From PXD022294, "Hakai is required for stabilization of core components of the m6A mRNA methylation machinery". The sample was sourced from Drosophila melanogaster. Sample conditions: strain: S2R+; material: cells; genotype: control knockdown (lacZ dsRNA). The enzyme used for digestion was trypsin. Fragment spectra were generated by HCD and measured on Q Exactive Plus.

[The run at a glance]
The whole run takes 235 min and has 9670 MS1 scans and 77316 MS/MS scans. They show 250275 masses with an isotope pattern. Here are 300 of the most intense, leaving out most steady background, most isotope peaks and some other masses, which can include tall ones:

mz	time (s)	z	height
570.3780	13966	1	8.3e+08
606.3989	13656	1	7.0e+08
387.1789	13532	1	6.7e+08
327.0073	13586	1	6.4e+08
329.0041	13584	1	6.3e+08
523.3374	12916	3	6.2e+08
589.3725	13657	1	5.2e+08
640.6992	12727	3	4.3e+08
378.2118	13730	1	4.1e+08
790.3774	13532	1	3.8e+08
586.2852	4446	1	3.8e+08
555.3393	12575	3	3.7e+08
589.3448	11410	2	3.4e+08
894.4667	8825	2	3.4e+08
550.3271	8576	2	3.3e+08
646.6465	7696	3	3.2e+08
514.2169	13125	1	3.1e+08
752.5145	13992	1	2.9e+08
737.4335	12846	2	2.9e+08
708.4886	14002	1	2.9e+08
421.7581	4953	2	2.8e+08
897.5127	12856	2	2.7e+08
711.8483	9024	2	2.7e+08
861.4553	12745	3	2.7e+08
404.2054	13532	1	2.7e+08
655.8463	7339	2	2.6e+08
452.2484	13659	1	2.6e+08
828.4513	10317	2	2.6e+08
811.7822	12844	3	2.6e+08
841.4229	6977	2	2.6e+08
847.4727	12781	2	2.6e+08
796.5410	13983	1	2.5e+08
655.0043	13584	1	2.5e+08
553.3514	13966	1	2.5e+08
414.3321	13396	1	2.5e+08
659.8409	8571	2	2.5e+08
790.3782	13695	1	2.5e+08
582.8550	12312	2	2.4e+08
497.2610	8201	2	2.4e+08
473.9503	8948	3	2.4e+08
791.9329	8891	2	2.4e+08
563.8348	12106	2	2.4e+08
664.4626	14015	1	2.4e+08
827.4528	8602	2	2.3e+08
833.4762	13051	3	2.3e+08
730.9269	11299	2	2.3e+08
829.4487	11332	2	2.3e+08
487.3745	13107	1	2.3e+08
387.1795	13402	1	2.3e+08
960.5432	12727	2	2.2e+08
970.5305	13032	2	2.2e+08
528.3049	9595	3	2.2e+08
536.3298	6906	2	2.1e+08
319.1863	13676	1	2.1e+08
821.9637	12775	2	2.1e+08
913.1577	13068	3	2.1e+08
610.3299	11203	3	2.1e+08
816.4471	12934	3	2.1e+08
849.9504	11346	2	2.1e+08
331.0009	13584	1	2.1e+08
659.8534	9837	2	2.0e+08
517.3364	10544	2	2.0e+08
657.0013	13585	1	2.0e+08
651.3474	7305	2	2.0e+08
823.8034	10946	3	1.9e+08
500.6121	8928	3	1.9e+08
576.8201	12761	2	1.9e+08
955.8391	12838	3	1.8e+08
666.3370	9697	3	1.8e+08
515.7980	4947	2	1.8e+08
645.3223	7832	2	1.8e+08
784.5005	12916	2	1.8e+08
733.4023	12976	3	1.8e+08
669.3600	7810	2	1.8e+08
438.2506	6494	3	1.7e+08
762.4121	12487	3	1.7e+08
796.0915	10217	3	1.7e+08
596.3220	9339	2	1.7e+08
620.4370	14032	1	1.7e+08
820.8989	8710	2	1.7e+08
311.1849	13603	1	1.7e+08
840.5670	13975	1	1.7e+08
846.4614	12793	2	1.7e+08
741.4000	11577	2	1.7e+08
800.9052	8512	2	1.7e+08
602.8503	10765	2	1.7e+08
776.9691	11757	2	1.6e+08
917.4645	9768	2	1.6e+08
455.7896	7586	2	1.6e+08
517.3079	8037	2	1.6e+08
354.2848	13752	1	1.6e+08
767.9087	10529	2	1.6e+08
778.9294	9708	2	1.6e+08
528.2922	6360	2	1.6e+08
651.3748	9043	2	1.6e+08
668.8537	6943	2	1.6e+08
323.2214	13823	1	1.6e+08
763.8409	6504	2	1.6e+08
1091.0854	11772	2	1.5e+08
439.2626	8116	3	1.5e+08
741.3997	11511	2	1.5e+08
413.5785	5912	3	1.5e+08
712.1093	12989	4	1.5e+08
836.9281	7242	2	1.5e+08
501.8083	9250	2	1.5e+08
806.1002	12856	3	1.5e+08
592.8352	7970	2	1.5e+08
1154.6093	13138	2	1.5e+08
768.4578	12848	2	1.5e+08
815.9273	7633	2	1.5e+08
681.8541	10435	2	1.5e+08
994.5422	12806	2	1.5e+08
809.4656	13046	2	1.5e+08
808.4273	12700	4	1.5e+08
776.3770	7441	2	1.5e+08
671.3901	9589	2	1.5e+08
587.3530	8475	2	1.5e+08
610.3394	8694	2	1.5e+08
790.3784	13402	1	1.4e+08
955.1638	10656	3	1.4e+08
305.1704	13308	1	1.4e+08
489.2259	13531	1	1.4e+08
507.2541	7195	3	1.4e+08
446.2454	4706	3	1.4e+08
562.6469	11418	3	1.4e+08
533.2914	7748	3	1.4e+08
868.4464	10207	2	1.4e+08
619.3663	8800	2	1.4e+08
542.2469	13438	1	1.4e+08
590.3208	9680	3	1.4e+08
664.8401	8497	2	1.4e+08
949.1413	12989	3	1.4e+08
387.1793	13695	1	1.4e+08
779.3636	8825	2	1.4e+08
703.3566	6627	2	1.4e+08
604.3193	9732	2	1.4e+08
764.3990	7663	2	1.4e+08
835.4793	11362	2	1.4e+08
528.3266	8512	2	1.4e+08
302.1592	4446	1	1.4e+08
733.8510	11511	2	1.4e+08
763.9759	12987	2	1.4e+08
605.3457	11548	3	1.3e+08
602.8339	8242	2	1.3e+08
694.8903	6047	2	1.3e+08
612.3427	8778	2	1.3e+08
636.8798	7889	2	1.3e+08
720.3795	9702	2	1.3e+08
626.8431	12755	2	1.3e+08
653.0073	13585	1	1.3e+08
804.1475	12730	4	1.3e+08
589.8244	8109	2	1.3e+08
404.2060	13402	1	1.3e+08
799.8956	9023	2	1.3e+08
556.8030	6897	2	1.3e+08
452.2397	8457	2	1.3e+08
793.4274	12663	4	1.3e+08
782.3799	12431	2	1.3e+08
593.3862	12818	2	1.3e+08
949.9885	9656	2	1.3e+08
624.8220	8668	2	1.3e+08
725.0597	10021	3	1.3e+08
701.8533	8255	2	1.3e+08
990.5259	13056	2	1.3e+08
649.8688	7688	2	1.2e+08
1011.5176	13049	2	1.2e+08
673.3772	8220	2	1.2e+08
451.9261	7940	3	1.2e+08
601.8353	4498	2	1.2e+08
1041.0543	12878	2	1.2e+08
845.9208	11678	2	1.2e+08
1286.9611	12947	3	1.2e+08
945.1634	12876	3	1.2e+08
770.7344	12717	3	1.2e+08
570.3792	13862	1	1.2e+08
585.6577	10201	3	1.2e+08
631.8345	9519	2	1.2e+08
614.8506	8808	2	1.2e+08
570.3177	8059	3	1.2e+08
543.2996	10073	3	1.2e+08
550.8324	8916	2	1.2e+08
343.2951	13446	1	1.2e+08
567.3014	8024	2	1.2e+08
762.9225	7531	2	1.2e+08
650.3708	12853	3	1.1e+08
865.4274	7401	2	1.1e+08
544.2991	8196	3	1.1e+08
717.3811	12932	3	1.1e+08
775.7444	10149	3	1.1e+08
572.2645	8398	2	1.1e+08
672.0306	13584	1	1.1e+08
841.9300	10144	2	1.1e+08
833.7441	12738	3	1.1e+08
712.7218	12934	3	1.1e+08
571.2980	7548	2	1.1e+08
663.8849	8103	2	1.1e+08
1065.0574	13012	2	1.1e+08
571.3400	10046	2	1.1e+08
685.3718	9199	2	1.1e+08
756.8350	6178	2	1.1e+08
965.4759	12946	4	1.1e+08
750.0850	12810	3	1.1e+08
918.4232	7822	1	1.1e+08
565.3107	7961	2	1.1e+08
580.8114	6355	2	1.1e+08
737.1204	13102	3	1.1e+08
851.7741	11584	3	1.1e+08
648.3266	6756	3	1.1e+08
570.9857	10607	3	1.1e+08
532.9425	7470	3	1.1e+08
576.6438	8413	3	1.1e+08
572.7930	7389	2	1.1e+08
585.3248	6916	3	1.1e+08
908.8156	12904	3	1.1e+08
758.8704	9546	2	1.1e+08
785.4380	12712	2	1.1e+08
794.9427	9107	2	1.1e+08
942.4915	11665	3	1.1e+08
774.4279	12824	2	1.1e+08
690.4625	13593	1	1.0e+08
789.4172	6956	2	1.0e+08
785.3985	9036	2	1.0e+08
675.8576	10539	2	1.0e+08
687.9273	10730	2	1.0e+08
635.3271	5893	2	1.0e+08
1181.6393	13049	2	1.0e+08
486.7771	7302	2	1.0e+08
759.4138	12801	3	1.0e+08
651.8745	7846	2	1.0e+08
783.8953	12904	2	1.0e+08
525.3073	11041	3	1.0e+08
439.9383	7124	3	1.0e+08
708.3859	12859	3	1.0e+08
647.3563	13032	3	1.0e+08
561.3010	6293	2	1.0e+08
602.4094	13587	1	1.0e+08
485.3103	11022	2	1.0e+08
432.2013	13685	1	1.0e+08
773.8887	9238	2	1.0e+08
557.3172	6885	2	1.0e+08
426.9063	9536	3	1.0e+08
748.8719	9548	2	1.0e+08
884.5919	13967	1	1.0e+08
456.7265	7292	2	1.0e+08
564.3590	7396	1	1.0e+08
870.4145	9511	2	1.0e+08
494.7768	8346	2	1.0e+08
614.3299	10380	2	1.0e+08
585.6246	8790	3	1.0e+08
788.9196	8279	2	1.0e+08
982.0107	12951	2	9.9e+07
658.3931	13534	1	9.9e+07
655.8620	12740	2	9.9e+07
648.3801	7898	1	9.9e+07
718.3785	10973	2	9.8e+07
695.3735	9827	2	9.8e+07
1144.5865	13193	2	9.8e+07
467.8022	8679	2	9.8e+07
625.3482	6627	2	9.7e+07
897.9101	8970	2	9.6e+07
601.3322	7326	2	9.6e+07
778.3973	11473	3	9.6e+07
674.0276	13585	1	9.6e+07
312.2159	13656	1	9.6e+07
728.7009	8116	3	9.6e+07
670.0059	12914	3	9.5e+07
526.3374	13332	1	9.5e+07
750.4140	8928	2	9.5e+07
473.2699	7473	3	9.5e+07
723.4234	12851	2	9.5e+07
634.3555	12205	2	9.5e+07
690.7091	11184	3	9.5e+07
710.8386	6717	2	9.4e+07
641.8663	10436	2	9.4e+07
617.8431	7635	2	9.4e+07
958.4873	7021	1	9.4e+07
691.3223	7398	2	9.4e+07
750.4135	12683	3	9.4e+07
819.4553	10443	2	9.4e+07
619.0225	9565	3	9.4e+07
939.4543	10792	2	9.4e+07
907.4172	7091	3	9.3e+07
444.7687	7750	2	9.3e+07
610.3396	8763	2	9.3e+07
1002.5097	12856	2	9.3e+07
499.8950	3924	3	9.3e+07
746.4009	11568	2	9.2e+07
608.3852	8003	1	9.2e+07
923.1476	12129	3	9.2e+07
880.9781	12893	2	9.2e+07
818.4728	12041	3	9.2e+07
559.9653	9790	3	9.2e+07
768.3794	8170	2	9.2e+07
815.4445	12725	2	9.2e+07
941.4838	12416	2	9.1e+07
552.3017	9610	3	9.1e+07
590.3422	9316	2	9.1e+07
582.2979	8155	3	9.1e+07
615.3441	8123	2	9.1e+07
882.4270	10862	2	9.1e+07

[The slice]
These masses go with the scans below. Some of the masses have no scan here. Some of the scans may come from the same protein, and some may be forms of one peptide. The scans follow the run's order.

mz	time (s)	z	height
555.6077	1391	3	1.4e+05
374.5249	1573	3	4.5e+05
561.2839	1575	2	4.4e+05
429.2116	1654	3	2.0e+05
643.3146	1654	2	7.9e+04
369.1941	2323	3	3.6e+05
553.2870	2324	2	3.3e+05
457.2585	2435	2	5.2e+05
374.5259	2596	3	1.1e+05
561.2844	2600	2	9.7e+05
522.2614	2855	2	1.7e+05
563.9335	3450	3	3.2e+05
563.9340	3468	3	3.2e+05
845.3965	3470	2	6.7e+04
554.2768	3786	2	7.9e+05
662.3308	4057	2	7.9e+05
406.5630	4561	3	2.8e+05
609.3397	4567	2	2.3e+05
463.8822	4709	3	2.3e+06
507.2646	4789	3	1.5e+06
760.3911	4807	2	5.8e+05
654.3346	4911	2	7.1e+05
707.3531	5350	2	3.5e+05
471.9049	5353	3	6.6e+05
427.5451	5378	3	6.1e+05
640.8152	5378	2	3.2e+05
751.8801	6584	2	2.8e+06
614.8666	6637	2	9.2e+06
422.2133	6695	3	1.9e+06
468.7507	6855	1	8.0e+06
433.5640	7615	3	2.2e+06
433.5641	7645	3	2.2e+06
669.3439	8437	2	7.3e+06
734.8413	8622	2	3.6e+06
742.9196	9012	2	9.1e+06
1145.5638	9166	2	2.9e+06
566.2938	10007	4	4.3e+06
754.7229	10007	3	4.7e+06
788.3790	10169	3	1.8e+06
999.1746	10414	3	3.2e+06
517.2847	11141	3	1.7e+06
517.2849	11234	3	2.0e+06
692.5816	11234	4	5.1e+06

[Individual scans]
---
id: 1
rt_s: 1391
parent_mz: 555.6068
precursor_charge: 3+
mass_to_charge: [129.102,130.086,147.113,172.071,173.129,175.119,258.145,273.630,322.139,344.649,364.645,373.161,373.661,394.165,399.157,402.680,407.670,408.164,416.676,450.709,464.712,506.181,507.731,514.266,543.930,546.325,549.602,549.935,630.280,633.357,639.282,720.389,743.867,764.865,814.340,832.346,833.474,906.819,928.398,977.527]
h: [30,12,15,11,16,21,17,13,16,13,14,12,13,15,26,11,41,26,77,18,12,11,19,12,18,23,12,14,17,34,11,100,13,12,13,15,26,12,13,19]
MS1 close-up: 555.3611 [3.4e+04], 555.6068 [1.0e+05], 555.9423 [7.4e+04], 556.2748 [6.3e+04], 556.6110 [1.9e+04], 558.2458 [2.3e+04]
Identified fragments: y1 at 147.11, y5 at 546.33, y6 at 633.36, y7 at 720.39, y8 at 833.47, y10 at 977.53, b2 at 172.07, b6++ at 344.65, b7++ at 373.16, b8 at 832.35, b8++ at 416.68, b13++ at 639.28, y1-H2O at 129.10, y1-NH3 at 130.09, y2-NH3 at 258.15, b7-NH3++ at 364.65, b8-H2O at 814.34, b8-H2O++ at 407.67, b8-NH3++ at 408.16, b9-NH3 at 928.40, b10-H2O++ at 507.73, b13-H2O++ at 630.28, precursor-H2O+++ at 549.60, precursor-NH3+++ at 549.94
Sequence: NGHQHNGSISSGTLQK
Estimated confidence: 99%

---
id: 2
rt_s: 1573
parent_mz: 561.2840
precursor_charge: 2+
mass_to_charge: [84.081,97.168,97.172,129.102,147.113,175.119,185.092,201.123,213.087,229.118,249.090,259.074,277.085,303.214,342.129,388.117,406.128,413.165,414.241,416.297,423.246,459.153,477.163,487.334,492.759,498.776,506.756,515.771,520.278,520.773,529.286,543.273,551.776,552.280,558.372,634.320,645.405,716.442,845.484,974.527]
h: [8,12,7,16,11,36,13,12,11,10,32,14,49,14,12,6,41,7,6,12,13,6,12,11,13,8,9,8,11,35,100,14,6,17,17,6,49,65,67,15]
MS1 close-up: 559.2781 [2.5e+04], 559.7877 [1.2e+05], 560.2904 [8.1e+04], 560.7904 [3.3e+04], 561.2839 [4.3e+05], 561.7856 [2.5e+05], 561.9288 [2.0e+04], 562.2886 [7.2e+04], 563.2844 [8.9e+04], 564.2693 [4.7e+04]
Identified fragments: y1 at 175.12, y2 at 303.21, y3 at 416.30, y4 at 487.33, y5 at 558.37, y6 at 645.41, y7 at 716.44, y8 at 845.48, y8++ at 423.25, y9 at 974.53, b2 at 277.09, b3 at 406.13, b4 at 477.16, y8-H2O++ at 414.24, b2-CH4SO at 213.09, b2-H2O at 259.07, b3-CH4SO at 342.13, b3-H2O at 388.12, b4-CH4SO at 413.17, b4-H2O at 459.15, a2 at 249.09, precursor-CH4SO++ at 529.29, precursor-H2O++ at 552.28, imm K-NH3 at 84.08
Sequence: M[+15.9949]EEASAAIKR
Estimated confidence: 99%

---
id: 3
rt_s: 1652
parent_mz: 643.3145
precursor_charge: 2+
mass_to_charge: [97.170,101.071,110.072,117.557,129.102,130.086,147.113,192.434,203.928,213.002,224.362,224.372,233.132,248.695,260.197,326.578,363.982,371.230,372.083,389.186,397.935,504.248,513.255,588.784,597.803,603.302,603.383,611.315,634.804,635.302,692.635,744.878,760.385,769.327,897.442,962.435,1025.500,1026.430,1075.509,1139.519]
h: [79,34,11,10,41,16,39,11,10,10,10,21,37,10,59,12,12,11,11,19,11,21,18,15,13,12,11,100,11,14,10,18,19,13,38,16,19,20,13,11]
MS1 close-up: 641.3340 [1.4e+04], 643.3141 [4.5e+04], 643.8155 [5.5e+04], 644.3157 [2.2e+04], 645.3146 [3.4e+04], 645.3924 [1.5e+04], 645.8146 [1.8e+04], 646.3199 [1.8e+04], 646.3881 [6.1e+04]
Identified fragments: y1 at 147.11, y2 at 260.20, y6 at 760.39, y7 at 897.44, y8 at 1025.50, y8++ at 513.26, b3 at 389.19, b6 at 769.33, b8 at 1026.43, b9 at 1139.52, y1-H2O at 129.10, y1-NH3 at 130.09, y3-H2O at 371.23, y8-H2O++ at 504.25, b8-CH4SO at 962.44, a2 at 233.13, precursor-CH4SO++ at 611.32, precursor-NH3++ at 634.80, imm Q at 101.07, imm H at 110.07, precursor-NH3++ isotope at 635.30
Sequence: M[+15.9949]LQHNEQELK
Estimated confidence: 99%

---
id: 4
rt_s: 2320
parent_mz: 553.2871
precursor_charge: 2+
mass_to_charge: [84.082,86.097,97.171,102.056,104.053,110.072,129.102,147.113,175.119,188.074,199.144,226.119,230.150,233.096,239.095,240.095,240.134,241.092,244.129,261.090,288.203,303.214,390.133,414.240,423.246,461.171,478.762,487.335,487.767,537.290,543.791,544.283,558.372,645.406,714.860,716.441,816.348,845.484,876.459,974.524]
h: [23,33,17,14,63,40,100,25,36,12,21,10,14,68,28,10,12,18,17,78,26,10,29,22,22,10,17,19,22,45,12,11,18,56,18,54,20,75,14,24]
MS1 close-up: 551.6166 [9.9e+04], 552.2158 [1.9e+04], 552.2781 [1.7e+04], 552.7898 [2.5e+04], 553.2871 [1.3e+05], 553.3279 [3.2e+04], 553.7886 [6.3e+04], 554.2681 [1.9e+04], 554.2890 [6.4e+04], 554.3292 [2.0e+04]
Relative to scan 2, this peptide measures about 15.99 Da lighter. Shared peaks include scan 2's y2, y4, y5, y6, y7, y8, y8++ and y9. Shifted by that mass: scan 2's b2 to 261.09, b3 to 390.13, b4 to 461.17.
Identified fragments: y1 at 175.12, y2 at 303.21, y4 at 487.34, y5 at 558.37, y6 at 645.41, y7 at 716.44, y8 at 845.48, y8++ at 423.25, y9 at 974.52, y9++ at 487.77, b2 at 261.09, b3 at 390.13, b4 at 461.17, y8-H2O++ at 414.24, y9-H2O++ at 478.76, a2 at 233.10, precursor-H2O++ at 544.28, imm K-NH3 at 84.08, imm L/I at 86.10, imm E at 102.06, imm M at 104.05
Sequence: MEEASAAIKR
Estimated confidence: 99%

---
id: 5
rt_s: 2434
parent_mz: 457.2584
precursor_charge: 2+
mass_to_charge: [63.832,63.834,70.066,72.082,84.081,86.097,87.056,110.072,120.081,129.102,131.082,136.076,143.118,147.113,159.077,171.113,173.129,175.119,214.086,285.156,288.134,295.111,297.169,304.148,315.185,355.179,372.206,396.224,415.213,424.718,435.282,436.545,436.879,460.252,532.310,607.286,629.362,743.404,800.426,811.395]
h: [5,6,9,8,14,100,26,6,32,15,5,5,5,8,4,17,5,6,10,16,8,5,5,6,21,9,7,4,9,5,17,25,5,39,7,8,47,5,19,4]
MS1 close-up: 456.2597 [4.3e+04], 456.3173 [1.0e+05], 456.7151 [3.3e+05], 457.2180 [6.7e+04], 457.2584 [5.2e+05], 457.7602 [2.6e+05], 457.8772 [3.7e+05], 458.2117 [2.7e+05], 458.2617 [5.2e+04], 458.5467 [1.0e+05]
Identified fragments: y1 at 147.11, y5 at 532.31, y6 at 629.36, y6++ at 315.19, y7 at 743.40, y7++ at 372.21, y8 at 800.43, b2 at 171.11, b3 at 285.16, y1-H2O at 129.10, a2 at 143.12, PGLQ internal at 396.22, imm P at 70.07, imm K-NH3 at 84.08, imm L/I at 86.10, imm N at 87.06
Sequence: IGNPGLQSK
Estimated confidence: 99%

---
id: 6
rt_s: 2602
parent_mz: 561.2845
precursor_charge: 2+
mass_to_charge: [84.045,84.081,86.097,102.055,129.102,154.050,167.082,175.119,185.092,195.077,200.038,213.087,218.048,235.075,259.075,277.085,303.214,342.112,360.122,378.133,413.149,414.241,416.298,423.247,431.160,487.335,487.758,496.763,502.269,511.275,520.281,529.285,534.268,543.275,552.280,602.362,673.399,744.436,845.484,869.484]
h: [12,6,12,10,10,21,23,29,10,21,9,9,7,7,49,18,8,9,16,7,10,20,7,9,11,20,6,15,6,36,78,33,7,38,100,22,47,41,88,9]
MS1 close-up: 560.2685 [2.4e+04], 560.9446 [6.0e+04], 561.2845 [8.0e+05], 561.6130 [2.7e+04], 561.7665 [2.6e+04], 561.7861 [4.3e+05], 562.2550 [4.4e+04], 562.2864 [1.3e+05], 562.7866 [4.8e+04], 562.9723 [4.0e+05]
The same precursor as scan 2, but 17 min later. The peaks in common include that scan's b2, y1, y2, y3, y4, y8 and y8++.
Identified fragments: y1 at 175.12, y2 at 303.21, y3 at 416.30, y4 at 487.34, y8 at 845.48, y8++ at 423.25, b2 at 277.09, y8-H2O++ at 414.24, b2-CH4SO at 213.09, b2-H2O at 259.08, a3 at 378.13, precursor-CH4SO++ at 529.29, precursor-H2O++ at 552.28, imm E-H2O at 84.05, imm K-NH3 at 84.08, imm L/I at 86.10, imm E at 102.06
Sequence: M[+15.9949]EEASAAIKR
Estimated confidence: 99%

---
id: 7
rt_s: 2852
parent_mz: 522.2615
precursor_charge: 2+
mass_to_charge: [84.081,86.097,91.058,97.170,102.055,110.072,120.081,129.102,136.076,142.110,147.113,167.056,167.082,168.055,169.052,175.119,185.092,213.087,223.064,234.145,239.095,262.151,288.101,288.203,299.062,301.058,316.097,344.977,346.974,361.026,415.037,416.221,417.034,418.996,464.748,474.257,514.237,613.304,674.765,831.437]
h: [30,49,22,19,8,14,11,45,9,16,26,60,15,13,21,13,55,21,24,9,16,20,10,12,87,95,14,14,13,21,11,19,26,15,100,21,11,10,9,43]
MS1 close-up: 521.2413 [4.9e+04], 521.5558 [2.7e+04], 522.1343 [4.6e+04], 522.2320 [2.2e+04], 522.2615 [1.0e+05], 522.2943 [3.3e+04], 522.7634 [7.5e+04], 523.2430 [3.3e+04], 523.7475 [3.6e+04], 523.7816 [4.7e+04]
Identified fragments: y1 at 147.11, y2 at 234.15, y7 at 831.44, y7++ at 416.22, y8++ at 464.75, b2 at 213.09, y1-H2O at 129.10, a2 at 185.09, imm K-NH3 at 84.08, imm L/I at 86.10, imm H at 110.07, imm Y at 136.08
Sequence: DPPSHYLSK
Estimated confidence: 60%

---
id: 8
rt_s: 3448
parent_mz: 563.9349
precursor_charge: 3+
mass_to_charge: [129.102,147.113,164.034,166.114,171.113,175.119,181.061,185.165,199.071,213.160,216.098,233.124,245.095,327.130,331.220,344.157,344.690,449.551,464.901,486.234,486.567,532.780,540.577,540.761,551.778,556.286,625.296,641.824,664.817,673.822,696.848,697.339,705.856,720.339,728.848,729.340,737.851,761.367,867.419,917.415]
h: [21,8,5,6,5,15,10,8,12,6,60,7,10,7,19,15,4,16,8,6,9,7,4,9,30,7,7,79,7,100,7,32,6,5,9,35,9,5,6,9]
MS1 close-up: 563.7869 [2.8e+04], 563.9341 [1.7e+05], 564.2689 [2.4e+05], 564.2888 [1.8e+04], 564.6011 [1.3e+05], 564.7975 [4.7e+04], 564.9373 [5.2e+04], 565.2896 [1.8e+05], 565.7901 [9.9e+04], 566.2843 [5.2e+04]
Identified fragments: y1 at 175.12, y2 at 331.22, y2++ at 166.11, y5++ at 344.69, y9++ at 551.78, y10++ at 625.30, y11++ at 673.82, y11+++ at 449.55, y12++ at 737.85, b2 at 216.10, b3 at 344.16, y11-CH4SO++ at 641.82, y11-H2O++ at 664.82, y12-CH4SO++ at 705.86, y12-H2O++ at 728.85, y12-NH3++ at 729.34, b2-NH3 at 199.07, b3-NH3 at 327.13, PM[+15.9949] internal at 245.10
Sequence: SQQPM[+15.9949]PTTDELDRR
Estimated confidence: 99%

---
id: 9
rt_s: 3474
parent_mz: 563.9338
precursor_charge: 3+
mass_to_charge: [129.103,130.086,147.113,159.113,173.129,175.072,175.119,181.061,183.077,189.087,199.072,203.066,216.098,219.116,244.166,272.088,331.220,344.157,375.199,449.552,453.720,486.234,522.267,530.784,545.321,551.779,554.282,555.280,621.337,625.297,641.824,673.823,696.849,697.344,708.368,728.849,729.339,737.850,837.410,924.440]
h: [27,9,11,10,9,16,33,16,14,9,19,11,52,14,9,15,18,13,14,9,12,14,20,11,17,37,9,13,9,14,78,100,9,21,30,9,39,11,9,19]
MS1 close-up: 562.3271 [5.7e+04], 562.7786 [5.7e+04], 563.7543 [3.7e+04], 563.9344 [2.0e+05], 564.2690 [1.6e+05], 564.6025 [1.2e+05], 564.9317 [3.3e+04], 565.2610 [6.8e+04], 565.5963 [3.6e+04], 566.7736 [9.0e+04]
The same precursor as scan 8 and at about the same time. Shared peaks include that scan's b3, y1, y2, y9++, y10++, y11++, y11+++ and y12++.
Identified fragments: y1 at 175.12, y2 at 331.22, y9++ at 551.78, y10++ at 625.30, y11++ at 673.82, y11+++ at 449.55, y12++ at 737.85, b2 at 216.10, b3 at 344.16, y11-CH4SO++ at 641.82, y12-H2O++ at 728.85, y12-NH3++ at 729.34, b2-NH3 at 199.07
Sequence: SQQPM[+15.9949]PTTDELDRR
Estimated confidence: 90%
Likely also present: DSSESVFGGNK, 2+, precursor 563.75. Ions: y1 at 147.11, b2 at 203.07, y4 at 375.20, y5 at 522.27, y6 at 621.34, y7 at 708.37, y8 at 837.41, y9 at 924.44

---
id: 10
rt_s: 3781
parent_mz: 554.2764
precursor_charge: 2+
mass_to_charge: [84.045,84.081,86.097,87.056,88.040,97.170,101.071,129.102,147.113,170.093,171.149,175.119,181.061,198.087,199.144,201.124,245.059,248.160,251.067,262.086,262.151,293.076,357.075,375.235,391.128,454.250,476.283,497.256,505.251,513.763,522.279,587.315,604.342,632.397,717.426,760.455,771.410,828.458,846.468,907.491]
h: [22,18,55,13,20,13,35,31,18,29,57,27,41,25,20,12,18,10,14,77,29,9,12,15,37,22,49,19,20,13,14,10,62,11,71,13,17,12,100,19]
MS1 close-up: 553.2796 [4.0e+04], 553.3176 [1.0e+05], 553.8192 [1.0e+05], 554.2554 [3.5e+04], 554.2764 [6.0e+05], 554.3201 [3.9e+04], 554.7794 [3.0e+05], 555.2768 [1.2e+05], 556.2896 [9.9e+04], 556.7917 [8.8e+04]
Identified fragments: y1 at 175.12, y2 at 262.15, y3 at 375.24, y4 at 476.28, y5 at 604.34, y6 at 717.43, y7 at 846.47, y8++ at 497.26, b2 at 262.09, b3 at 391.13, y5-NH3 at 587.32, y7-H2O at 828.46, b2-CH4SO at 198.09, b2-NH3 at 245.06, a1 at 87.06, precursor-CH4SO++ at 522.28, LS internal at 201.12, imm E-H2O at 84.05, imm L/I at 86.10, imm Q at 101.07
Sequence: NM[+15.9949]ELQTLSR
Estimated confidence: 99%

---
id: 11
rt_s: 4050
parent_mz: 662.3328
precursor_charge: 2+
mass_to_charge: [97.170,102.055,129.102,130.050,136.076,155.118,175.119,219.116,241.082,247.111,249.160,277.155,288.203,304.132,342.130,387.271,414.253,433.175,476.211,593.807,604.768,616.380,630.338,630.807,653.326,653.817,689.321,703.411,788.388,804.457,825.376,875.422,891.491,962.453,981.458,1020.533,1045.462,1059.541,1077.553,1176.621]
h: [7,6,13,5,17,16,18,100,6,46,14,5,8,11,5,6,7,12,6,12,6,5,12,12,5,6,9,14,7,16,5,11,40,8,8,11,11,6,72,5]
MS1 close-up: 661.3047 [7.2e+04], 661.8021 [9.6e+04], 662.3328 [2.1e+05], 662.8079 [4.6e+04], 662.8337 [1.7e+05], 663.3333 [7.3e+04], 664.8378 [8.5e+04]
Identified fragments: y1 at 175.12, y2 at 288.20, y3 at 387.27, y5 at 616.38, y6 at 703.41, y7 at 804.46, y8 at 891.49, y9 at 1020.53, y10 at 1077.55, y11 at 1176.62, b2 at 247.11, b3 at 304.13, b4 at 433.18, y10-H2O at 1059.54, a2 at 219.12, precursor-CH4SO++ at 630.34, precursor-H2O++ at 653.33, precursor-NH3++ at 653.82, imm E at 102.06
Sequence: M[+15.9949]VGESTSTQVLR
Estimated confidence: 99%

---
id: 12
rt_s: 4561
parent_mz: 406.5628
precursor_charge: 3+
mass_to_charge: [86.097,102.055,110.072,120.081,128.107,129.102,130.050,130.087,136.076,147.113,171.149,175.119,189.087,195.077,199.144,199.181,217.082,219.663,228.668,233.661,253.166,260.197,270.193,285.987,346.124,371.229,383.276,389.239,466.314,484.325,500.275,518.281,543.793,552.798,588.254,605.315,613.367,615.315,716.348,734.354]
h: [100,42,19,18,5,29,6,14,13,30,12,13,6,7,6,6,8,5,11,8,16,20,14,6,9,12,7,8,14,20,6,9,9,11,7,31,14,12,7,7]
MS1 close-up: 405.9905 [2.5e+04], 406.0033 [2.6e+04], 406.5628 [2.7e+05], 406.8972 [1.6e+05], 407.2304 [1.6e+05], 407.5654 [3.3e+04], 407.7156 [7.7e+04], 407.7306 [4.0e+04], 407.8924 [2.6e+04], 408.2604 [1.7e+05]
Identified fragments: y1 at 147.11, y2 at 260.20, y3 at 389.24, y4 at 518.28, y5 at 605.32, y6 at 734.35, y9++ at 552.80, b2 at 270.19, b3 at 383.28, b4 at 484.33, b5 at 613.37, y1-H2O at 129.10, y1-NH3 at 130.09, y3-H2O at 371.23, y4-H2O at 500.28, y6-H2O at 716.35, y9-H2O++ at 543.79, b2-NH3 at 253.17, b4-H2O at 466.31, b4-H2O++ at 233.66, ES-CO internal at 189.09, ES internal at 217.08, ESE internal at 346.12, imm L/I at 86.10, imm E at 102.06
Sequence: IRLTESEELK
Estimated confidence: 99%

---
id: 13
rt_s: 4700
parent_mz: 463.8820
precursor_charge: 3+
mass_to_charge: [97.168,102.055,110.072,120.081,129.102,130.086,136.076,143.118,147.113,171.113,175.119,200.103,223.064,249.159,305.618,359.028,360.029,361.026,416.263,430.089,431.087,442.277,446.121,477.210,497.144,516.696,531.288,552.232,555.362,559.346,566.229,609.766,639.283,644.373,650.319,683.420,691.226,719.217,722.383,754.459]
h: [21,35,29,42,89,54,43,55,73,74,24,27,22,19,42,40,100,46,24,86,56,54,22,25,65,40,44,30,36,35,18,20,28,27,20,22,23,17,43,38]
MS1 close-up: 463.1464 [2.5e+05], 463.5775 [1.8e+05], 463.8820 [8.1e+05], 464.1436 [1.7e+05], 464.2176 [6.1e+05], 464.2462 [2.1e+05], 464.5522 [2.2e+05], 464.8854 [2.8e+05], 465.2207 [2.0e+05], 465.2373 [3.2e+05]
Identified fragments: -
Sequence: unassigned

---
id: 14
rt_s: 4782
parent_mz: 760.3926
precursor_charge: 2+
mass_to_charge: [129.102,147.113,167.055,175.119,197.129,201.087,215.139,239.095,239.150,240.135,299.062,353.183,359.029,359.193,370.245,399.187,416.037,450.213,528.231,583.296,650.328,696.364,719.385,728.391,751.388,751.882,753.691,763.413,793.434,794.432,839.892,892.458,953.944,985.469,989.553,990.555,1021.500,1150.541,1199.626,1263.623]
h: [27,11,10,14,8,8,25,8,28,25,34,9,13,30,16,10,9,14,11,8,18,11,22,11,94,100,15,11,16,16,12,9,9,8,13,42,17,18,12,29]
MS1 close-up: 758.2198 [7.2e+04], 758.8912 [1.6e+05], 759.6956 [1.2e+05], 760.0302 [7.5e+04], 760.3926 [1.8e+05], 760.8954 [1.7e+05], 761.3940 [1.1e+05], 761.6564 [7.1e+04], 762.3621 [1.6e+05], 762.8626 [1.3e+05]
Identified fragments: y1 at 175.12, y3 at 450.21, y5 at 650.33, y6 at 763.41, y7 at 892.46, y8 at 1021.50, y9 at 1150.54, y10 at 1263.62, y11++ at 696.36, b3 at 370.25, y10-CH4SO at 1199.63, b2-H2O at 239.15, b2-NH3 at 240.14, precursor-CH4SO++ at 728.39, precursor-H2O++ at 751.39, precursor-NH3++ at 751.88, LT-H2O internal at 197.13, LT internal at 215.14
Sequence: QKLEEELTVM[+15.9949]QR
Estimated confidence: 99%

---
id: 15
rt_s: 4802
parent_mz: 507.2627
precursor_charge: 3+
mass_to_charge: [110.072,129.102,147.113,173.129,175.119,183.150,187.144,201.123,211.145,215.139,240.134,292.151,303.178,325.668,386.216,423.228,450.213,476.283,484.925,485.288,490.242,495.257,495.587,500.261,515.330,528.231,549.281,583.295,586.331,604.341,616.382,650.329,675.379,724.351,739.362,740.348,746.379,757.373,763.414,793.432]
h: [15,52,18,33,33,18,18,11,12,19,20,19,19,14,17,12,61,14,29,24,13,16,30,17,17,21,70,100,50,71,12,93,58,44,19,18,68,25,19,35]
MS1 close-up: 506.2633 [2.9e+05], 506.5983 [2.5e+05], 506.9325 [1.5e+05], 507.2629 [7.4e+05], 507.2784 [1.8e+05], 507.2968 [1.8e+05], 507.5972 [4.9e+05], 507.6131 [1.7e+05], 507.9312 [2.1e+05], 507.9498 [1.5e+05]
The same neutral mass as scan 14, at another charge and at about the same time. Shared peaks include that scan's y1, y3, y5 and y6.
Identified fragments: y1 at 175.12, y2 at 303.18, y3 at 450.21, y4 at 549.28, y5 at 650.33, y5++ at 325.67, y6 at 763.41, b6 at 757.37, y3-CH4SO at 386.22, y5-CH4SO at 586.33, b2-NH3 at 240.13, b6-H2O at 739.36, b6-NH3 at 740.35
Sequence: QKLEEELTVM[+15.9949]QR
Estimated confidence: 99%
Likely also present: TPAEEPVPLPSHSR, 3+, precursor 506.26. Ions: b5 at 528.23, y5 at 583.30, b7 at 724.35, y7 at 793.43

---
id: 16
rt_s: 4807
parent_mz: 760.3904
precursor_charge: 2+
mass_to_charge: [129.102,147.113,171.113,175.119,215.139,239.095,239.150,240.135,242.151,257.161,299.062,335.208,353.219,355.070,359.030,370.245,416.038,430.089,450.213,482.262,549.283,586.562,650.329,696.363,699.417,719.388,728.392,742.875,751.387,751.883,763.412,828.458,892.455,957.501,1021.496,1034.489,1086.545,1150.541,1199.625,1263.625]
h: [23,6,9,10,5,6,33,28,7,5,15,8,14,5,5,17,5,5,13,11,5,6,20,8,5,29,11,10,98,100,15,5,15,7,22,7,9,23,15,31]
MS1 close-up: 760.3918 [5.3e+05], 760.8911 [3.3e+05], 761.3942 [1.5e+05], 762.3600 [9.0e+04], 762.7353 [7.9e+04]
Same neutral mass as scan 15, at another charge and at about the same time. The peaks in common include that scan's y1, y3, y4, y5 and y6.
Identified fragments: y1 at 175.12, y3 at 450.21, y4 at 549.28, y5 at 650.33, y6 at 763.41, y7 at 892.46, y8 at 1021.50, y9 at 1150.54, y10 at 1263.63, y11++ at 696.36, b2 at 257.16, b3 at 370.25, y6-CH4SO at 699.42, y7-CH4SO at 828.46, y8-CH4SO at 957.50, y9-CH4SO at 1086.55, y10-CH4SO at 1199.63, b2-H2O at 239.15, b2-NH3 at 240.14, b3-NH3 at 353.22, b4-NH3 at 482.26, precursor-CH4SO++ at 728.39, precursor-H2O++ at 751.39, precursor-NH3++ at 751.88, LT internal at 215.14
Sequence: QKLEEELTVM[+15.9949]QR
Estimated confidence: 99%

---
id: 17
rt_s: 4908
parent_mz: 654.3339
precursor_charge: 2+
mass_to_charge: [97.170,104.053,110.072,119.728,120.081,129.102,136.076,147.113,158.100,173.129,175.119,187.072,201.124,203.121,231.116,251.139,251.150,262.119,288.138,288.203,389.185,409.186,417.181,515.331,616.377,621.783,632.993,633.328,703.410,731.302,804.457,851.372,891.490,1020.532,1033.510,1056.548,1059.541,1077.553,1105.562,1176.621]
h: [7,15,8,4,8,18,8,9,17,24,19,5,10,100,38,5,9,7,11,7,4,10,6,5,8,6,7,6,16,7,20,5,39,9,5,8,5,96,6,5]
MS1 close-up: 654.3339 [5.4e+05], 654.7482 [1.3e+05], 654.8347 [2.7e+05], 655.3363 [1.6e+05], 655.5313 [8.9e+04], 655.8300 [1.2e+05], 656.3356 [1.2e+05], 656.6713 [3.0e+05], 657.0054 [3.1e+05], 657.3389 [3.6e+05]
Relative to scan 11, this peptide measures about 16.00 Da lighter. Recurring here: scan 11's y2, y5, y6, y7, y8, y9, y10 and y11. Shifted by that mass: that scan's b2 to 231.12, b3 to 288.14, b4 to 417.18.
Identified fragments: y1 at 175.12, y2 at 288.20, y4 at 515.33, y5 at 616.38, y6 at 703.41, y7 at 804.46, y8 at 891.49, y9 at 1020.53, y10 at 1077.55, y11 at 1176.62, b2 at 231.12, b3 at 288.14, b4 at 417.18, y10-H2O at 1059.54, a2 at 203.12, a4 at 389.19, GE internal at 187.07, imm M at 104.05
Sequence: MVGESTSTQVLR
Estimated confidence: 99%

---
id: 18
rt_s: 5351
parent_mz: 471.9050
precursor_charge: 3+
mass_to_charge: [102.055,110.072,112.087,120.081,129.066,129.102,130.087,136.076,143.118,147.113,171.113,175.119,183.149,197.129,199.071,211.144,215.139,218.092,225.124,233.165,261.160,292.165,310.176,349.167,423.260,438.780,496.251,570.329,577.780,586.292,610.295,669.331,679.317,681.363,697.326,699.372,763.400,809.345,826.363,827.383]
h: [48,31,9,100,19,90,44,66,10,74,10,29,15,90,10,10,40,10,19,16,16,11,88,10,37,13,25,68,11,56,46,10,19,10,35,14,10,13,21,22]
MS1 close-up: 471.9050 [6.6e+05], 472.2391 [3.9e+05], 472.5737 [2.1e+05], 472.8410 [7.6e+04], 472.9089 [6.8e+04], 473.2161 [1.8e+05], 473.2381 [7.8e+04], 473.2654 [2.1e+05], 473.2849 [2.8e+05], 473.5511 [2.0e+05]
Identified fragments: y1 at 147.11, y2 at 310.18, y3 at 423.26, y4 at 570.33, y5 at 699.37, y9++ at 586.29, y1-H2O at 129.10, y1-NH3 at 130.09, y2-H2O at 292.17, y5-H2O at 681.36, y9-NH3++ at 577.78, b2-H2O at 225.12, b4-H2O at 496.25, b5-H2O at 610.30, b6-H2O at 697.33, b6-H2O++ at 349.17, b7-H2O at 826.36, a1 at 102.06, a2 at 215.14, FL-CO internal at 233.17, FL internal at 261.16, imm R-NH3 at 112.09, imm F at 120.08, imm Y at 136.08
Sequence: EIDRNSEFLYK
Estimated confidence: 99%

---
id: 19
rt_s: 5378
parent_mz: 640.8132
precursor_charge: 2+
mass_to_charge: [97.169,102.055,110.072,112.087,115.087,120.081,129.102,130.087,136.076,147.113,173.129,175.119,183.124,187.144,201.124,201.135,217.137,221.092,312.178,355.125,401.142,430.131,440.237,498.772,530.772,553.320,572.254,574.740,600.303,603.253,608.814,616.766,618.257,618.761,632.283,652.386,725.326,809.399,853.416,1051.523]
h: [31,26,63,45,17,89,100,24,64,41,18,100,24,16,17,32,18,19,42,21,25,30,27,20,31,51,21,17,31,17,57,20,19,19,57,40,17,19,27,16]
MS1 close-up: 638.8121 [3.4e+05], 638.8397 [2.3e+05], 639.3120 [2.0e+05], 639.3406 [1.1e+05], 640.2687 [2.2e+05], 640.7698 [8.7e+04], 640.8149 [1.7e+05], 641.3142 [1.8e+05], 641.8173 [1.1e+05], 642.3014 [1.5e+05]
Identified fragments: y1 at 175.12, y2 at 312.18, y3 at 440.24, y4 at 553.32, y5 at 652.39, y8++ at 530.77, b2 at 221.09, y8-CH4SO++ at 498.77, precursor-CH4SO++ at 608.81, imm H at 110.07, imm R-NH3 at 112.09, imm F at 120.08, imm Y at 136.08
Sequence: YGFNM[+15.9949]VIQHR
Estimated confidence: 99%

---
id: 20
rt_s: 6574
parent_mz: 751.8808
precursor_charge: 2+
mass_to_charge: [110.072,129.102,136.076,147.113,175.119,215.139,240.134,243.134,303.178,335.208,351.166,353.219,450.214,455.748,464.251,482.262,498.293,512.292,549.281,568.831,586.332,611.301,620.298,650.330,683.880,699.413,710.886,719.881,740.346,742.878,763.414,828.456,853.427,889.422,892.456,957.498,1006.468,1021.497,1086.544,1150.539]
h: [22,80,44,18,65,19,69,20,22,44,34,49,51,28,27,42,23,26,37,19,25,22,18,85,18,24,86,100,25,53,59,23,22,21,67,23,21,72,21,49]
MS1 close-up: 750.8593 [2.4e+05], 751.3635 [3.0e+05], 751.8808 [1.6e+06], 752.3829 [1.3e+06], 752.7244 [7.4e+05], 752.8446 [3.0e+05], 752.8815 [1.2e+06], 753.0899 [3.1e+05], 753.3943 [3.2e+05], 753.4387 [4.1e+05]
Compared with scan 16, this peptide measures about 17.02 Da lighter. Recurring here: scan 16's y1, y3, y4, y5, y6, y7, y8 and y9. Moved by the same mass: that scan's b2 to 240.13, b3 to 353.22.
Identified fragments: y1 at 175.12, y2 at 303.18, y3 at 450.21, y4 at 549.28, y5 at 650.33, y6 at 763.41, y7 at 892.46, y8 at 1021.50, y9 at 1150.54, b2 at 240.13, b3 at 353.22, b4 at 482.26, b5 at 611.30, b6 at 740.35, b7 at 853.43, y5-CH4SO at 586.33, y6-CH4SO at 699.41, y7-CH4SO at 828.46, y8-CH4SO at 957.50, y9-CH4SO at 1086.54, b3-H2O at 335.21, b4-H2O at 464.25, precursor-CH4SO++ at 719.88, precursor-H2O++ at 742.88, LT internal at 215.14, LE internal at 243.13
Sequence: [-17.0265]-QKLEEELTVM[+15.9949]QR
Estimated confidence: 99%

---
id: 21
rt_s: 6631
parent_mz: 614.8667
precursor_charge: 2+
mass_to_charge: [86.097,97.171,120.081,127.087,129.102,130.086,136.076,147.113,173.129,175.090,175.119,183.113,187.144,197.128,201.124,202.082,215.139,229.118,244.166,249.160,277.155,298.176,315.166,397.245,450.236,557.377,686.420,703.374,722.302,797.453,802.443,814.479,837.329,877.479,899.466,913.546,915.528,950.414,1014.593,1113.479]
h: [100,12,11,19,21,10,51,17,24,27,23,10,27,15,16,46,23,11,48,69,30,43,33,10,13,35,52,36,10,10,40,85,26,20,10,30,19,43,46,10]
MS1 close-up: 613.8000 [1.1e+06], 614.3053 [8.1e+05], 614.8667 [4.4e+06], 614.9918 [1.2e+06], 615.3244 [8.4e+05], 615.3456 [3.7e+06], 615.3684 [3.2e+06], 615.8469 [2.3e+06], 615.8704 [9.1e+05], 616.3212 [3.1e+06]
Identified fragments: y1 at 175.12, y5 at 557.38, y6 at 686.42, y7 at 814.48, y8 at 913.55, y9 at 1014.59, b2 at 215.14, y7-NH3 at 797.45, b2-H2O at 197.13, b3-H2O at 298.18, b4-H2O at 397.25, a2 at 187.14, TV-CO internal at 173.13, TV-H2O internal at 183.11, TV internal at 201.12, imm L/I at 86.10
Sequence: LTTVQEGIIVR
Estimated confidence: 99%
Likely also present: LYIDMDAEEK, 2+, precursor 613.78. Ions: y1 at 147.11, b2 at 277.16, y6 at 722.30, y7 at 837.33, y8 at 950.41, y9 at 1113.48

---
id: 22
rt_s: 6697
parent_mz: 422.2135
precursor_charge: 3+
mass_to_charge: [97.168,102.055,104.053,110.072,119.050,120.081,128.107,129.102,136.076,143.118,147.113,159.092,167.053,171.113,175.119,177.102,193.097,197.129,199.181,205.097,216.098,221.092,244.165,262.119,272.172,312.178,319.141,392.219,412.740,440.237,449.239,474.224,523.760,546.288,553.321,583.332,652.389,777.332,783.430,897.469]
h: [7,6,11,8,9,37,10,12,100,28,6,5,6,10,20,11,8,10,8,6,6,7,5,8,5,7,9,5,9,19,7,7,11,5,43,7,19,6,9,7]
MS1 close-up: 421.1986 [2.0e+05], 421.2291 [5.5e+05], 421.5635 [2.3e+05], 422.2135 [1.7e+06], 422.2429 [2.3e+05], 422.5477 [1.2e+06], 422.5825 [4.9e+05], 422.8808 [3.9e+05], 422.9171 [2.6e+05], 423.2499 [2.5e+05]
Compared with scan 19, the neutral mass is about 15.99 Da lighter. Recurring here: scan 19's b2, y1, y2, y3, y4 and y5.
Identified fragments: y1 at 175.12, y2 at 312.18, y3 at 440.24, y4 at 553.32, y5 at 652.39, y6 at 783.43, y6++ at 392.22, y7 at 897.47, y7++ at 449.24, b2 at 221.09, a2 at 193.10, GF-CO internal at 177.10, GF internal at 205.10, FN internal at 262.12, GFN internal at 319.14, imm M at 104.05, imm H at 110.07, imm F at 120.08, imm Y at 136.08
Sequence: YGFNMVIQHR
Estimated confidence: 99%

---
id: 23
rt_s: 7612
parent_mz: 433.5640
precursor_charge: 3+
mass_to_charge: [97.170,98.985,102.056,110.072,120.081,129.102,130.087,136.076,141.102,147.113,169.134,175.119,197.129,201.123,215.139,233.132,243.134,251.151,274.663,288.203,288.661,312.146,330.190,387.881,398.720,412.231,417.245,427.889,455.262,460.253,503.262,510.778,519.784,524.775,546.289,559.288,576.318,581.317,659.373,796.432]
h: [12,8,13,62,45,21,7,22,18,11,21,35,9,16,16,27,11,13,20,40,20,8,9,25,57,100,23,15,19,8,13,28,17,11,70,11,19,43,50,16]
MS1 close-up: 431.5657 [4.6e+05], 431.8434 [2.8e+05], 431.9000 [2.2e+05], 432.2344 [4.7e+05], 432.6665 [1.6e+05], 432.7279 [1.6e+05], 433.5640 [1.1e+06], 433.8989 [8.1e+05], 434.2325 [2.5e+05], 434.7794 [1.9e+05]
Identified fragments: y1 at 175.12, y2 at 288.20, y3 at 417.25, y4 at 546.29, y5 at 659.37, y5++ at 330.19, y6 at 796.43, y6++ at 398.72, y7++ at 455.26, y8++ at 519.78, y8-H2O++ at 510.78, b2-CH4SO at 197.13, b5-CH4SO at 576.32, a2 at 233.13, precursor-CH4SO+++ at 412.23, precursor-NH3+++ at 427.89, LE-CO internal at 215.14, LE internal at 243.13, IH internal at 251.15, imm E at 102.06, imm H at 110.07
Sequence: M[+15.9949]LEIHIEELR
Estimated confidence: 99%

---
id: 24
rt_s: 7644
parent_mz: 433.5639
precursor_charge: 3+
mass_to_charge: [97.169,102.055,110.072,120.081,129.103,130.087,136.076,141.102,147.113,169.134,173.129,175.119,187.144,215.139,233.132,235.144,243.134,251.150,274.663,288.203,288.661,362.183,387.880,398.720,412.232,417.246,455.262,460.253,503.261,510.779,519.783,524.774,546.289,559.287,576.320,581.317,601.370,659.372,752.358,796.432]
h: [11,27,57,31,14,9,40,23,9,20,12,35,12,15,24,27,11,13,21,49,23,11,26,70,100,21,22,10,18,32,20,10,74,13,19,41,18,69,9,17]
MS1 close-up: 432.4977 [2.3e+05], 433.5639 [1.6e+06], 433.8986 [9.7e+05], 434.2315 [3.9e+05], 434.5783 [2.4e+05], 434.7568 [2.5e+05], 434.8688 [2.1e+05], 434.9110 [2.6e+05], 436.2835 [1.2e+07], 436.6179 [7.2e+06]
Same precursor as scan 23. Shared peaks include that scan's y2, y3, y4, y5, y6, y6++, y7++ and y8++.
Identified fragments: y1 at 175.12, y2 at 288.20, y3 at 417.25, y4 at 546.29, y5 at 659.37, y6 at 796.43, y6++ at 398.72, y7++ at 455.26, y8++ at 519.78, y9++ at 576.32, y8-H2O++ at 510.78, a2 at 233.13, precursor-CH4SO+++ at 412.23, LE-CO internal at 215.14, LE internal at 243.13, IH internal at 251.15, imm E at 102.06, imm H at 110.07
Sequence: M[+15.9949]LEIHIEELR
Estimated confidence: 99%

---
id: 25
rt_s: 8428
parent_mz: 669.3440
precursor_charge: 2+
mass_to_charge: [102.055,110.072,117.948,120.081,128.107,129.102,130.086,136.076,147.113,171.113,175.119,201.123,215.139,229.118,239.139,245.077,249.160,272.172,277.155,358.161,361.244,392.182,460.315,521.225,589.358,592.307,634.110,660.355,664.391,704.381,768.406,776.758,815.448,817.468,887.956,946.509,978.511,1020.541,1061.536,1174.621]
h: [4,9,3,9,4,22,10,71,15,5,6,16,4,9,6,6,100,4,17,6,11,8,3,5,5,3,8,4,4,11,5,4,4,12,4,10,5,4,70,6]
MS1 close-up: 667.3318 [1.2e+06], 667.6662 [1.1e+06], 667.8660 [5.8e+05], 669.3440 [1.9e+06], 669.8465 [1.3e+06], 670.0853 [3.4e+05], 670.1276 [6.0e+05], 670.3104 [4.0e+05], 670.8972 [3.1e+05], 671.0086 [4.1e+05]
Identified fragments: y1 at 147.11, y3 at 361.24, y4 at 460.32, y5 at 589.36, y6 at 704.38, y7 at 817.47, y8 at 946.51, y9 at 1061.54, y10 at 1174.62, b2 at 277.16, b3 at 392.18, b4 at 521.23, y1-H2O at 129.10, y1-NH3 at 130.09, a2 at 249.16, VT internal at 201.12, TL internal at 215.14, ID internal at 229.12, DE internal at 245.08, IDE internal at 358.16, imm E at 102.06, imm Y at 136.08
Sequence: YIDELDEVTLK
Estimated confidence: 99%

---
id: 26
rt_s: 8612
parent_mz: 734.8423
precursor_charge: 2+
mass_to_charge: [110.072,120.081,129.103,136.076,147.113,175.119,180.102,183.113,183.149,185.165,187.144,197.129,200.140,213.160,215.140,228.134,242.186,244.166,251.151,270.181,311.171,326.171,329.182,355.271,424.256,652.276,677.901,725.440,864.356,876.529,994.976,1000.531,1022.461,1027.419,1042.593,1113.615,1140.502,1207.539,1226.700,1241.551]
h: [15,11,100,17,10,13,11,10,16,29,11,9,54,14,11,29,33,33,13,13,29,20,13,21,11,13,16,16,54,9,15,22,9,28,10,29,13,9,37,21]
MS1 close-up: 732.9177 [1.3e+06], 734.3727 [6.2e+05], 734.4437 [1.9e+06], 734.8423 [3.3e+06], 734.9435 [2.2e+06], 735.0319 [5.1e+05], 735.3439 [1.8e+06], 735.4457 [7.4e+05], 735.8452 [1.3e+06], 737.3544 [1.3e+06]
Identified fragments: y1 at 147.11, y4 at 652.28, y6 at 864.36, y7 at 1027.42, y8 at 1140.50, y9 at 1241.55, b2 at 228.13, b3 at 329.18, y1-H2O at 129.10, b3-H2O at 311.17, b4-H2O at 424.26, a2 at 200.14, imm Y at 136.08
Sequence: NLTLYPDYC[+125.0477]NK
Estimated confidence: 99%
Likely also present: IKILNEEILGTPK, 2+, precursor 734.44. Ions: b2 at 242.19, y2 at 244.17, b3 at 355.27, y9 at 1000.53, y10 at 1113.62, y11 at 1226.70

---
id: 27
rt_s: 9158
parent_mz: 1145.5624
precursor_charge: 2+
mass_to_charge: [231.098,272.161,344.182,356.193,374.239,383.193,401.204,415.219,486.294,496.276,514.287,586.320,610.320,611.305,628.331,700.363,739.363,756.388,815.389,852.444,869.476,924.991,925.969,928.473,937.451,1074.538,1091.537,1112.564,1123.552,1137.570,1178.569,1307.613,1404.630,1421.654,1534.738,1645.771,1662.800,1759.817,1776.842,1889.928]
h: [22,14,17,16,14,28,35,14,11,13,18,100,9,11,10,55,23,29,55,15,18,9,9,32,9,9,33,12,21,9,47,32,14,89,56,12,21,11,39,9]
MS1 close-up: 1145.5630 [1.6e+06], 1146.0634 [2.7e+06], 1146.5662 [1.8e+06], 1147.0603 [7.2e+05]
Identified fragments: y3 at 374.24, y5 at 586.32, y6 at 700.36, y7 at 815.39, y8 at 928.47, y9 at 1091.54, y10 at 1178.57, y11 at 1307.61, y12 at 1421.65, y13 at 1534.74, y14 at 1662.80, y15 at 1776.84, y16 at 1889.93, b3 at 272.16, b4 at 401.20, b5 at 514.29, b6 at 628.33, b7 at 756.39, b8 at 869.48, b10 at 1112.56, y12-NH3 at 1404.63, y14-NH3 at 1645.77, y15-NH3 at 1759.82, b4-H2O at 383.19, b5-H2O at 496.28, b6-H2O at 610.32, b6-NH3 at 611.31, b7-NH3 at 739.36, b8-NH3 at 852.44, a5 at 486.29, TE internal at 231.10, TEL internal at 344.18, LNQ internal at 356.19
Sequence: AVTELNQLNESYIDNPDNIK
Estimated confidence: 99%

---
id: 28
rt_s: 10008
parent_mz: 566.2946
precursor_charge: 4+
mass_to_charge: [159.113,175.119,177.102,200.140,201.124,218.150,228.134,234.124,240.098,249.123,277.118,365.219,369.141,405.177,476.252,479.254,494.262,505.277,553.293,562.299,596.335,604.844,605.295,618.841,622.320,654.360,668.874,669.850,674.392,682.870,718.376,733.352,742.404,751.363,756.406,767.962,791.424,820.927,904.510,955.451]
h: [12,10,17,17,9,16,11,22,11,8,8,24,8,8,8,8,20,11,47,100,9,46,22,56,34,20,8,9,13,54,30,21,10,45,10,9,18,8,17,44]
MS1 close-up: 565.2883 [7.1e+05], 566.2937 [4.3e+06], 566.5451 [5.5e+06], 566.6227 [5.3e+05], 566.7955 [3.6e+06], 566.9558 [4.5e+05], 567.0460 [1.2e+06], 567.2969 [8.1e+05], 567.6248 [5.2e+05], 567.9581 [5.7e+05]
Identified fragments: y2 at 218.15, y3 at 365.22, y4 at 494.26, y5 at 622.32, y6 at 751.36, y8 at 955.45, b6 at 674.39, b9++ at 505.28, b10++ at 562.30, b11++ at 618.84, b12++ at 654.36, b13++ at 682.87, b14++ at 756.41, b15++ at 820.93, y2-H2O at 200.14, y2-NH3 at 201.12, y4-H2O at 476.25, y5-NH3 at 605.30, y6-H2O at 733.35, b10-H2O++ at 553.29, NI internal at 228.13, EF-CO internal at 249.12, EF internal at 277.12, FEQ internal at 405.18
Sequence: KVGEFLPHTNIAGFEQEFAK
Estimated confidence: 99%

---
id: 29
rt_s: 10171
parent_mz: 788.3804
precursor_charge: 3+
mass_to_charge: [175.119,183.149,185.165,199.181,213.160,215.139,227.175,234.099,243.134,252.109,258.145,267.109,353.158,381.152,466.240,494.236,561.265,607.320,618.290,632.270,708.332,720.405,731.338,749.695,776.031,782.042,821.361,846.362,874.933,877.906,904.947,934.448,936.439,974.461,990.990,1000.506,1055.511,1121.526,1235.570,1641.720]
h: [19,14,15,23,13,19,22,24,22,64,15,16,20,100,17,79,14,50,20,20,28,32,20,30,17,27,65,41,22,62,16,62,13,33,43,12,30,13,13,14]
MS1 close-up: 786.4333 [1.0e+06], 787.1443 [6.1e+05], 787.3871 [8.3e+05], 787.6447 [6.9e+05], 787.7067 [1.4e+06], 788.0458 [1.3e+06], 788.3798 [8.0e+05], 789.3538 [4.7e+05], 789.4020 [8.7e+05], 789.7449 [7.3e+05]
Identified fragments: y4 at 632.27, y5 at 731.34, y6 at 846.36, y7 at 974.46, y8 at 1121.53, y8++ at 561.27, y9 at 1235.57, y9++ at 618.29, y13 at 1641.72, y13++ at 821.36, y14++ at 877.91, y15++ at 934.45, y16++ at 990.99, y17++ at 1055.51, y18+++ at 749.70, b3 at 252.11, b4 at 381.15, b5 at 494.24, b6 at 607.32, b7 at 720.41, y2-H2O at 258.15, b3-H2O at 234.10, a4 at 353.16, a5 at 466.24, precursor-NH3+++ at 782.04, II-CO internal at 199.18, EI-CO internal at 215.14, II internal at 227.18, EI internal at 243.13, HE internal at 267.11
Sequence: GGHEIILGSFDNFKDVC[+125.0477]QEK with an M+2 precursor
Estimated confidence: 99%

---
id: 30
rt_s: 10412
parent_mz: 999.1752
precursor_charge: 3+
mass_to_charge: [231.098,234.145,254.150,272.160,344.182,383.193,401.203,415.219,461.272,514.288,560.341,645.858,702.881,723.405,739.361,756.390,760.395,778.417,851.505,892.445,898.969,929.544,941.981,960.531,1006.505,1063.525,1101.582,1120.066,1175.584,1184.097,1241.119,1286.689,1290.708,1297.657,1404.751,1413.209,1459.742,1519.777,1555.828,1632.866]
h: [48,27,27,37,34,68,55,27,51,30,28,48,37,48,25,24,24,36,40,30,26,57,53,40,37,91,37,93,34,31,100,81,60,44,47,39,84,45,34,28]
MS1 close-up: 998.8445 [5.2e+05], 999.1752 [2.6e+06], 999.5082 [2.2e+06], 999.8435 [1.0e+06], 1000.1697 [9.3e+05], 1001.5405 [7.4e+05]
Identified fragments: y2 at 234.15, y4 at 461.27, y5 at 560.34, y6 at 723.41, y7 at 851.51, y11 at 1290.71, y11++ at 645.86, y12 at 1404.75, y12++ at 702.88, y13 at 1519.78, y13++ at 760.40, y14 at 1632.87, y16++ at 941.98, y17++ at 1006.51, y18++ at 1063.53, y19++ at 1120.07, y20++ at 1184.10, y21++ at 1241.12, y22++ at 1297.66, b3 at 272.16, b4 at 401.20, b5 at 514.29, b7 at 756.39, y20-NH3++ at 1175.58, b3-H2O at 254.15, b4-H2O at 383.19, b7-NH3 at 739.36, TE internal at 231.10, TEL internal at 344.18
Sequence: AVTELNQLNESYIDNPDNIKYVNLSK with an M+1 precursor
Estimated confidence: 99%

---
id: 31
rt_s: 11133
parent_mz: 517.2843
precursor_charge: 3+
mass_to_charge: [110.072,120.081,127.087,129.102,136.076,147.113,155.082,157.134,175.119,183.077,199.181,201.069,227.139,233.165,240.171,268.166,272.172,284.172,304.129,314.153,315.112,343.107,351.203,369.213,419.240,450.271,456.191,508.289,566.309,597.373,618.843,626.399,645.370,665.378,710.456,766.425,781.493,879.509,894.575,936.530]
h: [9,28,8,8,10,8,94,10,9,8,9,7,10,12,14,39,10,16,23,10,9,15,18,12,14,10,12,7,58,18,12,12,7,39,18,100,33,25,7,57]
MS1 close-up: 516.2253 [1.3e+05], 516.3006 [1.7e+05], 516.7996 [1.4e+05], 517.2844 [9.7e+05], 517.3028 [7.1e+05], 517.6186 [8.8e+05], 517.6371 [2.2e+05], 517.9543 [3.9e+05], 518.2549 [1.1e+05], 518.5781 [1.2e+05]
Identified fragments: y1 at 147.11, y2 at 284.17, y5 at 597.37, y6 at 710.46, y7 at 781.49, y8 at 894.58, y10++ at 618.84, y1-H2O at 129.10, b2-H2O at 183.08, imm H at 110.07
Sequence: EAINC[+125.0477]IALSLIHK
Estimated confidence: 99%

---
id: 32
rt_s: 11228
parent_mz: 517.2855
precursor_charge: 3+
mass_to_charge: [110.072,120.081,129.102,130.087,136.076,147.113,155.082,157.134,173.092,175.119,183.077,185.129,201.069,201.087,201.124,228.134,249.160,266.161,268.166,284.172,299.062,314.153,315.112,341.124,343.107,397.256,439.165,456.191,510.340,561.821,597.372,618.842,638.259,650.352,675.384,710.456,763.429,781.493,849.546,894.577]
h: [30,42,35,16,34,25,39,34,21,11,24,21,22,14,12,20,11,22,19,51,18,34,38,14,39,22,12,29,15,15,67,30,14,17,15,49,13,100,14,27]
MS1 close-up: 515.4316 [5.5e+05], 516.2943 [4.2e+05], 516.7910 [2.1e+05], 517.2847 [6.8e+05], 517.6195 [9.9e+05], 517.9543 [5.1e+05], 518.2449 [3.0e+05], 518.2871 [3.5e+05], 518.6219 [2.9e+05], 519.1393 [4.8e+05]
The same precursor as scan 31, but 2 min later. The peaks in common include scan 31's y1, y2, y5, y6, y7, y8 and y10++.
Identified fragments: y1 at 147.11, y2 at 284.17, y3 at 397.26, y4 at 510.34, y5 at 597.37, y6 at 710.46, y7 at 781.49, y8 at 894.58, y9++ at 561.82, y10++ at 618.84, y11++ at 675.38, b2 at 201.09, y1-H2O at 129.10, y1-NH3 at 130.09, y2-H2O at 266.16, b2-H2O at 183.08, b5-H2O at 638.26, a2 at 173.09, AI-CO internal at 157.13, AI internal at 185.13, LS internal at 201.12, IN internal at 228.13, NC[+125.0477]-CO internal at 315.11, NC[+125.0477] internal at 343.11, INC[+125.0477] internal at 456.19, imm H at 110.07
Sequence: EAINC[+125.0477]IALSLIHK
Estimated confidence: 99%

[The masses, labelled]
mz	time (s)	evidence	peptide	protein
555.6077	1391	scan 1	NGHQHNGSISSGTLQK	Frl
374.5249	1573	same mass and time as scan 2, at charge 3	M[+15.9949]EEASAAIKR	tst
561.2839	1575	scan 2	M[+15.9949]EEASAAIKR	tst
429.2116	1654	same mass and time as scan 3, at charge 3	M[+15.9949]LQHNEQELK	Frl
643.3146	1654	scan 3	M[+15.9949]LQHNEQELK	Frl
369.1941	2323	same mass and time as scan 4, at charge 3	MEEASAAIKR	tst
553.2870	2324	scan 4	MEEASAAIKR	tst
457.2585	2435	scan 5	IGNPGLQSK	tst
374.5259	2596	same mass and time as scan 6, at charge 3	M[+15.9949]EEASAAIKR	tst
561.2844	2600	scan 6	M[+15.9949]EEASAAIKR	tst
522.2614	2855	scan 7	DPPSHYLSK (uncertain)	Frl, if the peptide is right
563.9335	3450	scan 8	SQQPM[+15.9949]PTTDELDRR	Frl
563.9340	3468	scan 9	SQQPM[+15.9949]PTTDELDRR	Frl
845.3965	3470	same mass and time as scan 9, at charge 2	SQQPM[+15.9949]PTTDELDRR	Frl
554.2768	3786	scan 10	NM[+15.9949]ELQTLSR	Frl
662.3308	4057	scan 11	M[+15.9949]VGESTSTQVLR	Frl
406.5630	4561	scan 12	IRLTESEELK	Frl
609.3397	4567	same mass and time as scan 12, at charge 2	IRLTESEELK	Frl
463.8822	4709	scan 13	not assigned	-
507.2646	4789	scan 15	QKLEEELTVM[+15.9949]QR	Frl
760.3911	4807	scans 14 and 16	QKLEEELTVM[+15.9949]QR	Frl
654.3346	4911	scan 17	MVGESTSTQVLR	Frl
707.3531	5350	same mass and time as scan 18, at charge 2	EIDRNSEFLYK	Frl
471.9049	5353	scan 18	EIDRNSEFLYK	Frl
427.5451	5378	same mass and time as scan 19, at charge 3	YGFNM[+15.9949]VIQHR	Frl
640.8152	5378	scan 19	YGFNM[+15.9949]VIQHR	Frl
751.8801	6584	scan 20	[-17.0265]-QKLEEELTVM[+15.9949]QR	Frl
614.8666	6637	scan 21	LTTVQEGIIVR	tst
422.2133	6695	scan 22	YGFNMVIQHR	Frl
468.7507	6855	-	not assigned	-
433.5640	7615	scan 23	M[+15.9949]LEIHIEELR	tst
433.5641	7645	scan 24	M[+15.9949]LEIHIEELR	tst
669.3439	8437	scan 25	YIDELDEVTLK	tst
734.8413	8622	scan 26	NLTLYPDYC[+125.0477]NK	tst
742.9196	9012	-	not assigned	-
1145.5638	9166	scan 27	AVTELNQLNESYIDNPDNIK	tst
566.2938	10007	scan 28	KVGEFLPHTNIAGFEQEFAK	tst
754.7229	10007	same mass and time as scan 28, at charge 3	KVGEFLPHTNIAGFEQEFAK	tst
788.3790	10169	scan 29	GGHEIILGSFDNFKDVC[+125.0477]QEK with an M+2 precursor	Frl
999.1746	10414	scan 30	AVTELNQLNESYIDNPDNIKYVNLSK with an M+1 precursor	tst
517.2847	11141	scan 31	EAINC[+125.0477]IALSLIHK	Frl
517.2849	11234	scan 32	EAINC[+125.0477]IALSLIHK	Frl
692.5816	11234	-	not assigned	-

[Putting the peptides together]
- Scans 1, 3, 8, 9, 10, 11, 12, 14, 15, 16, 17, 18, 19, 20, 22, 29, 31 and 32: 11 peptides of Formin-like protein (Frl, Q9VUC6). These scans cover residues 34-49, 74-87, 162-173, 332-354, 374-393, 453-462, 502-512, 535-556 and 566-574 of its 1183 residues. Scan 7 may belong here too.
- Scans 2, 4, 5, 6, 21, 23, 24, 25, 26, 27, 28 and 30: 9 peptides of Putative helicase Ski2 (tst, Q9BI21). These scans cover residues 913-938, 960-979, 985-994, 1001-1011, 1020-1030, 1138-1148 and 1167-1185 of its 1197 residues.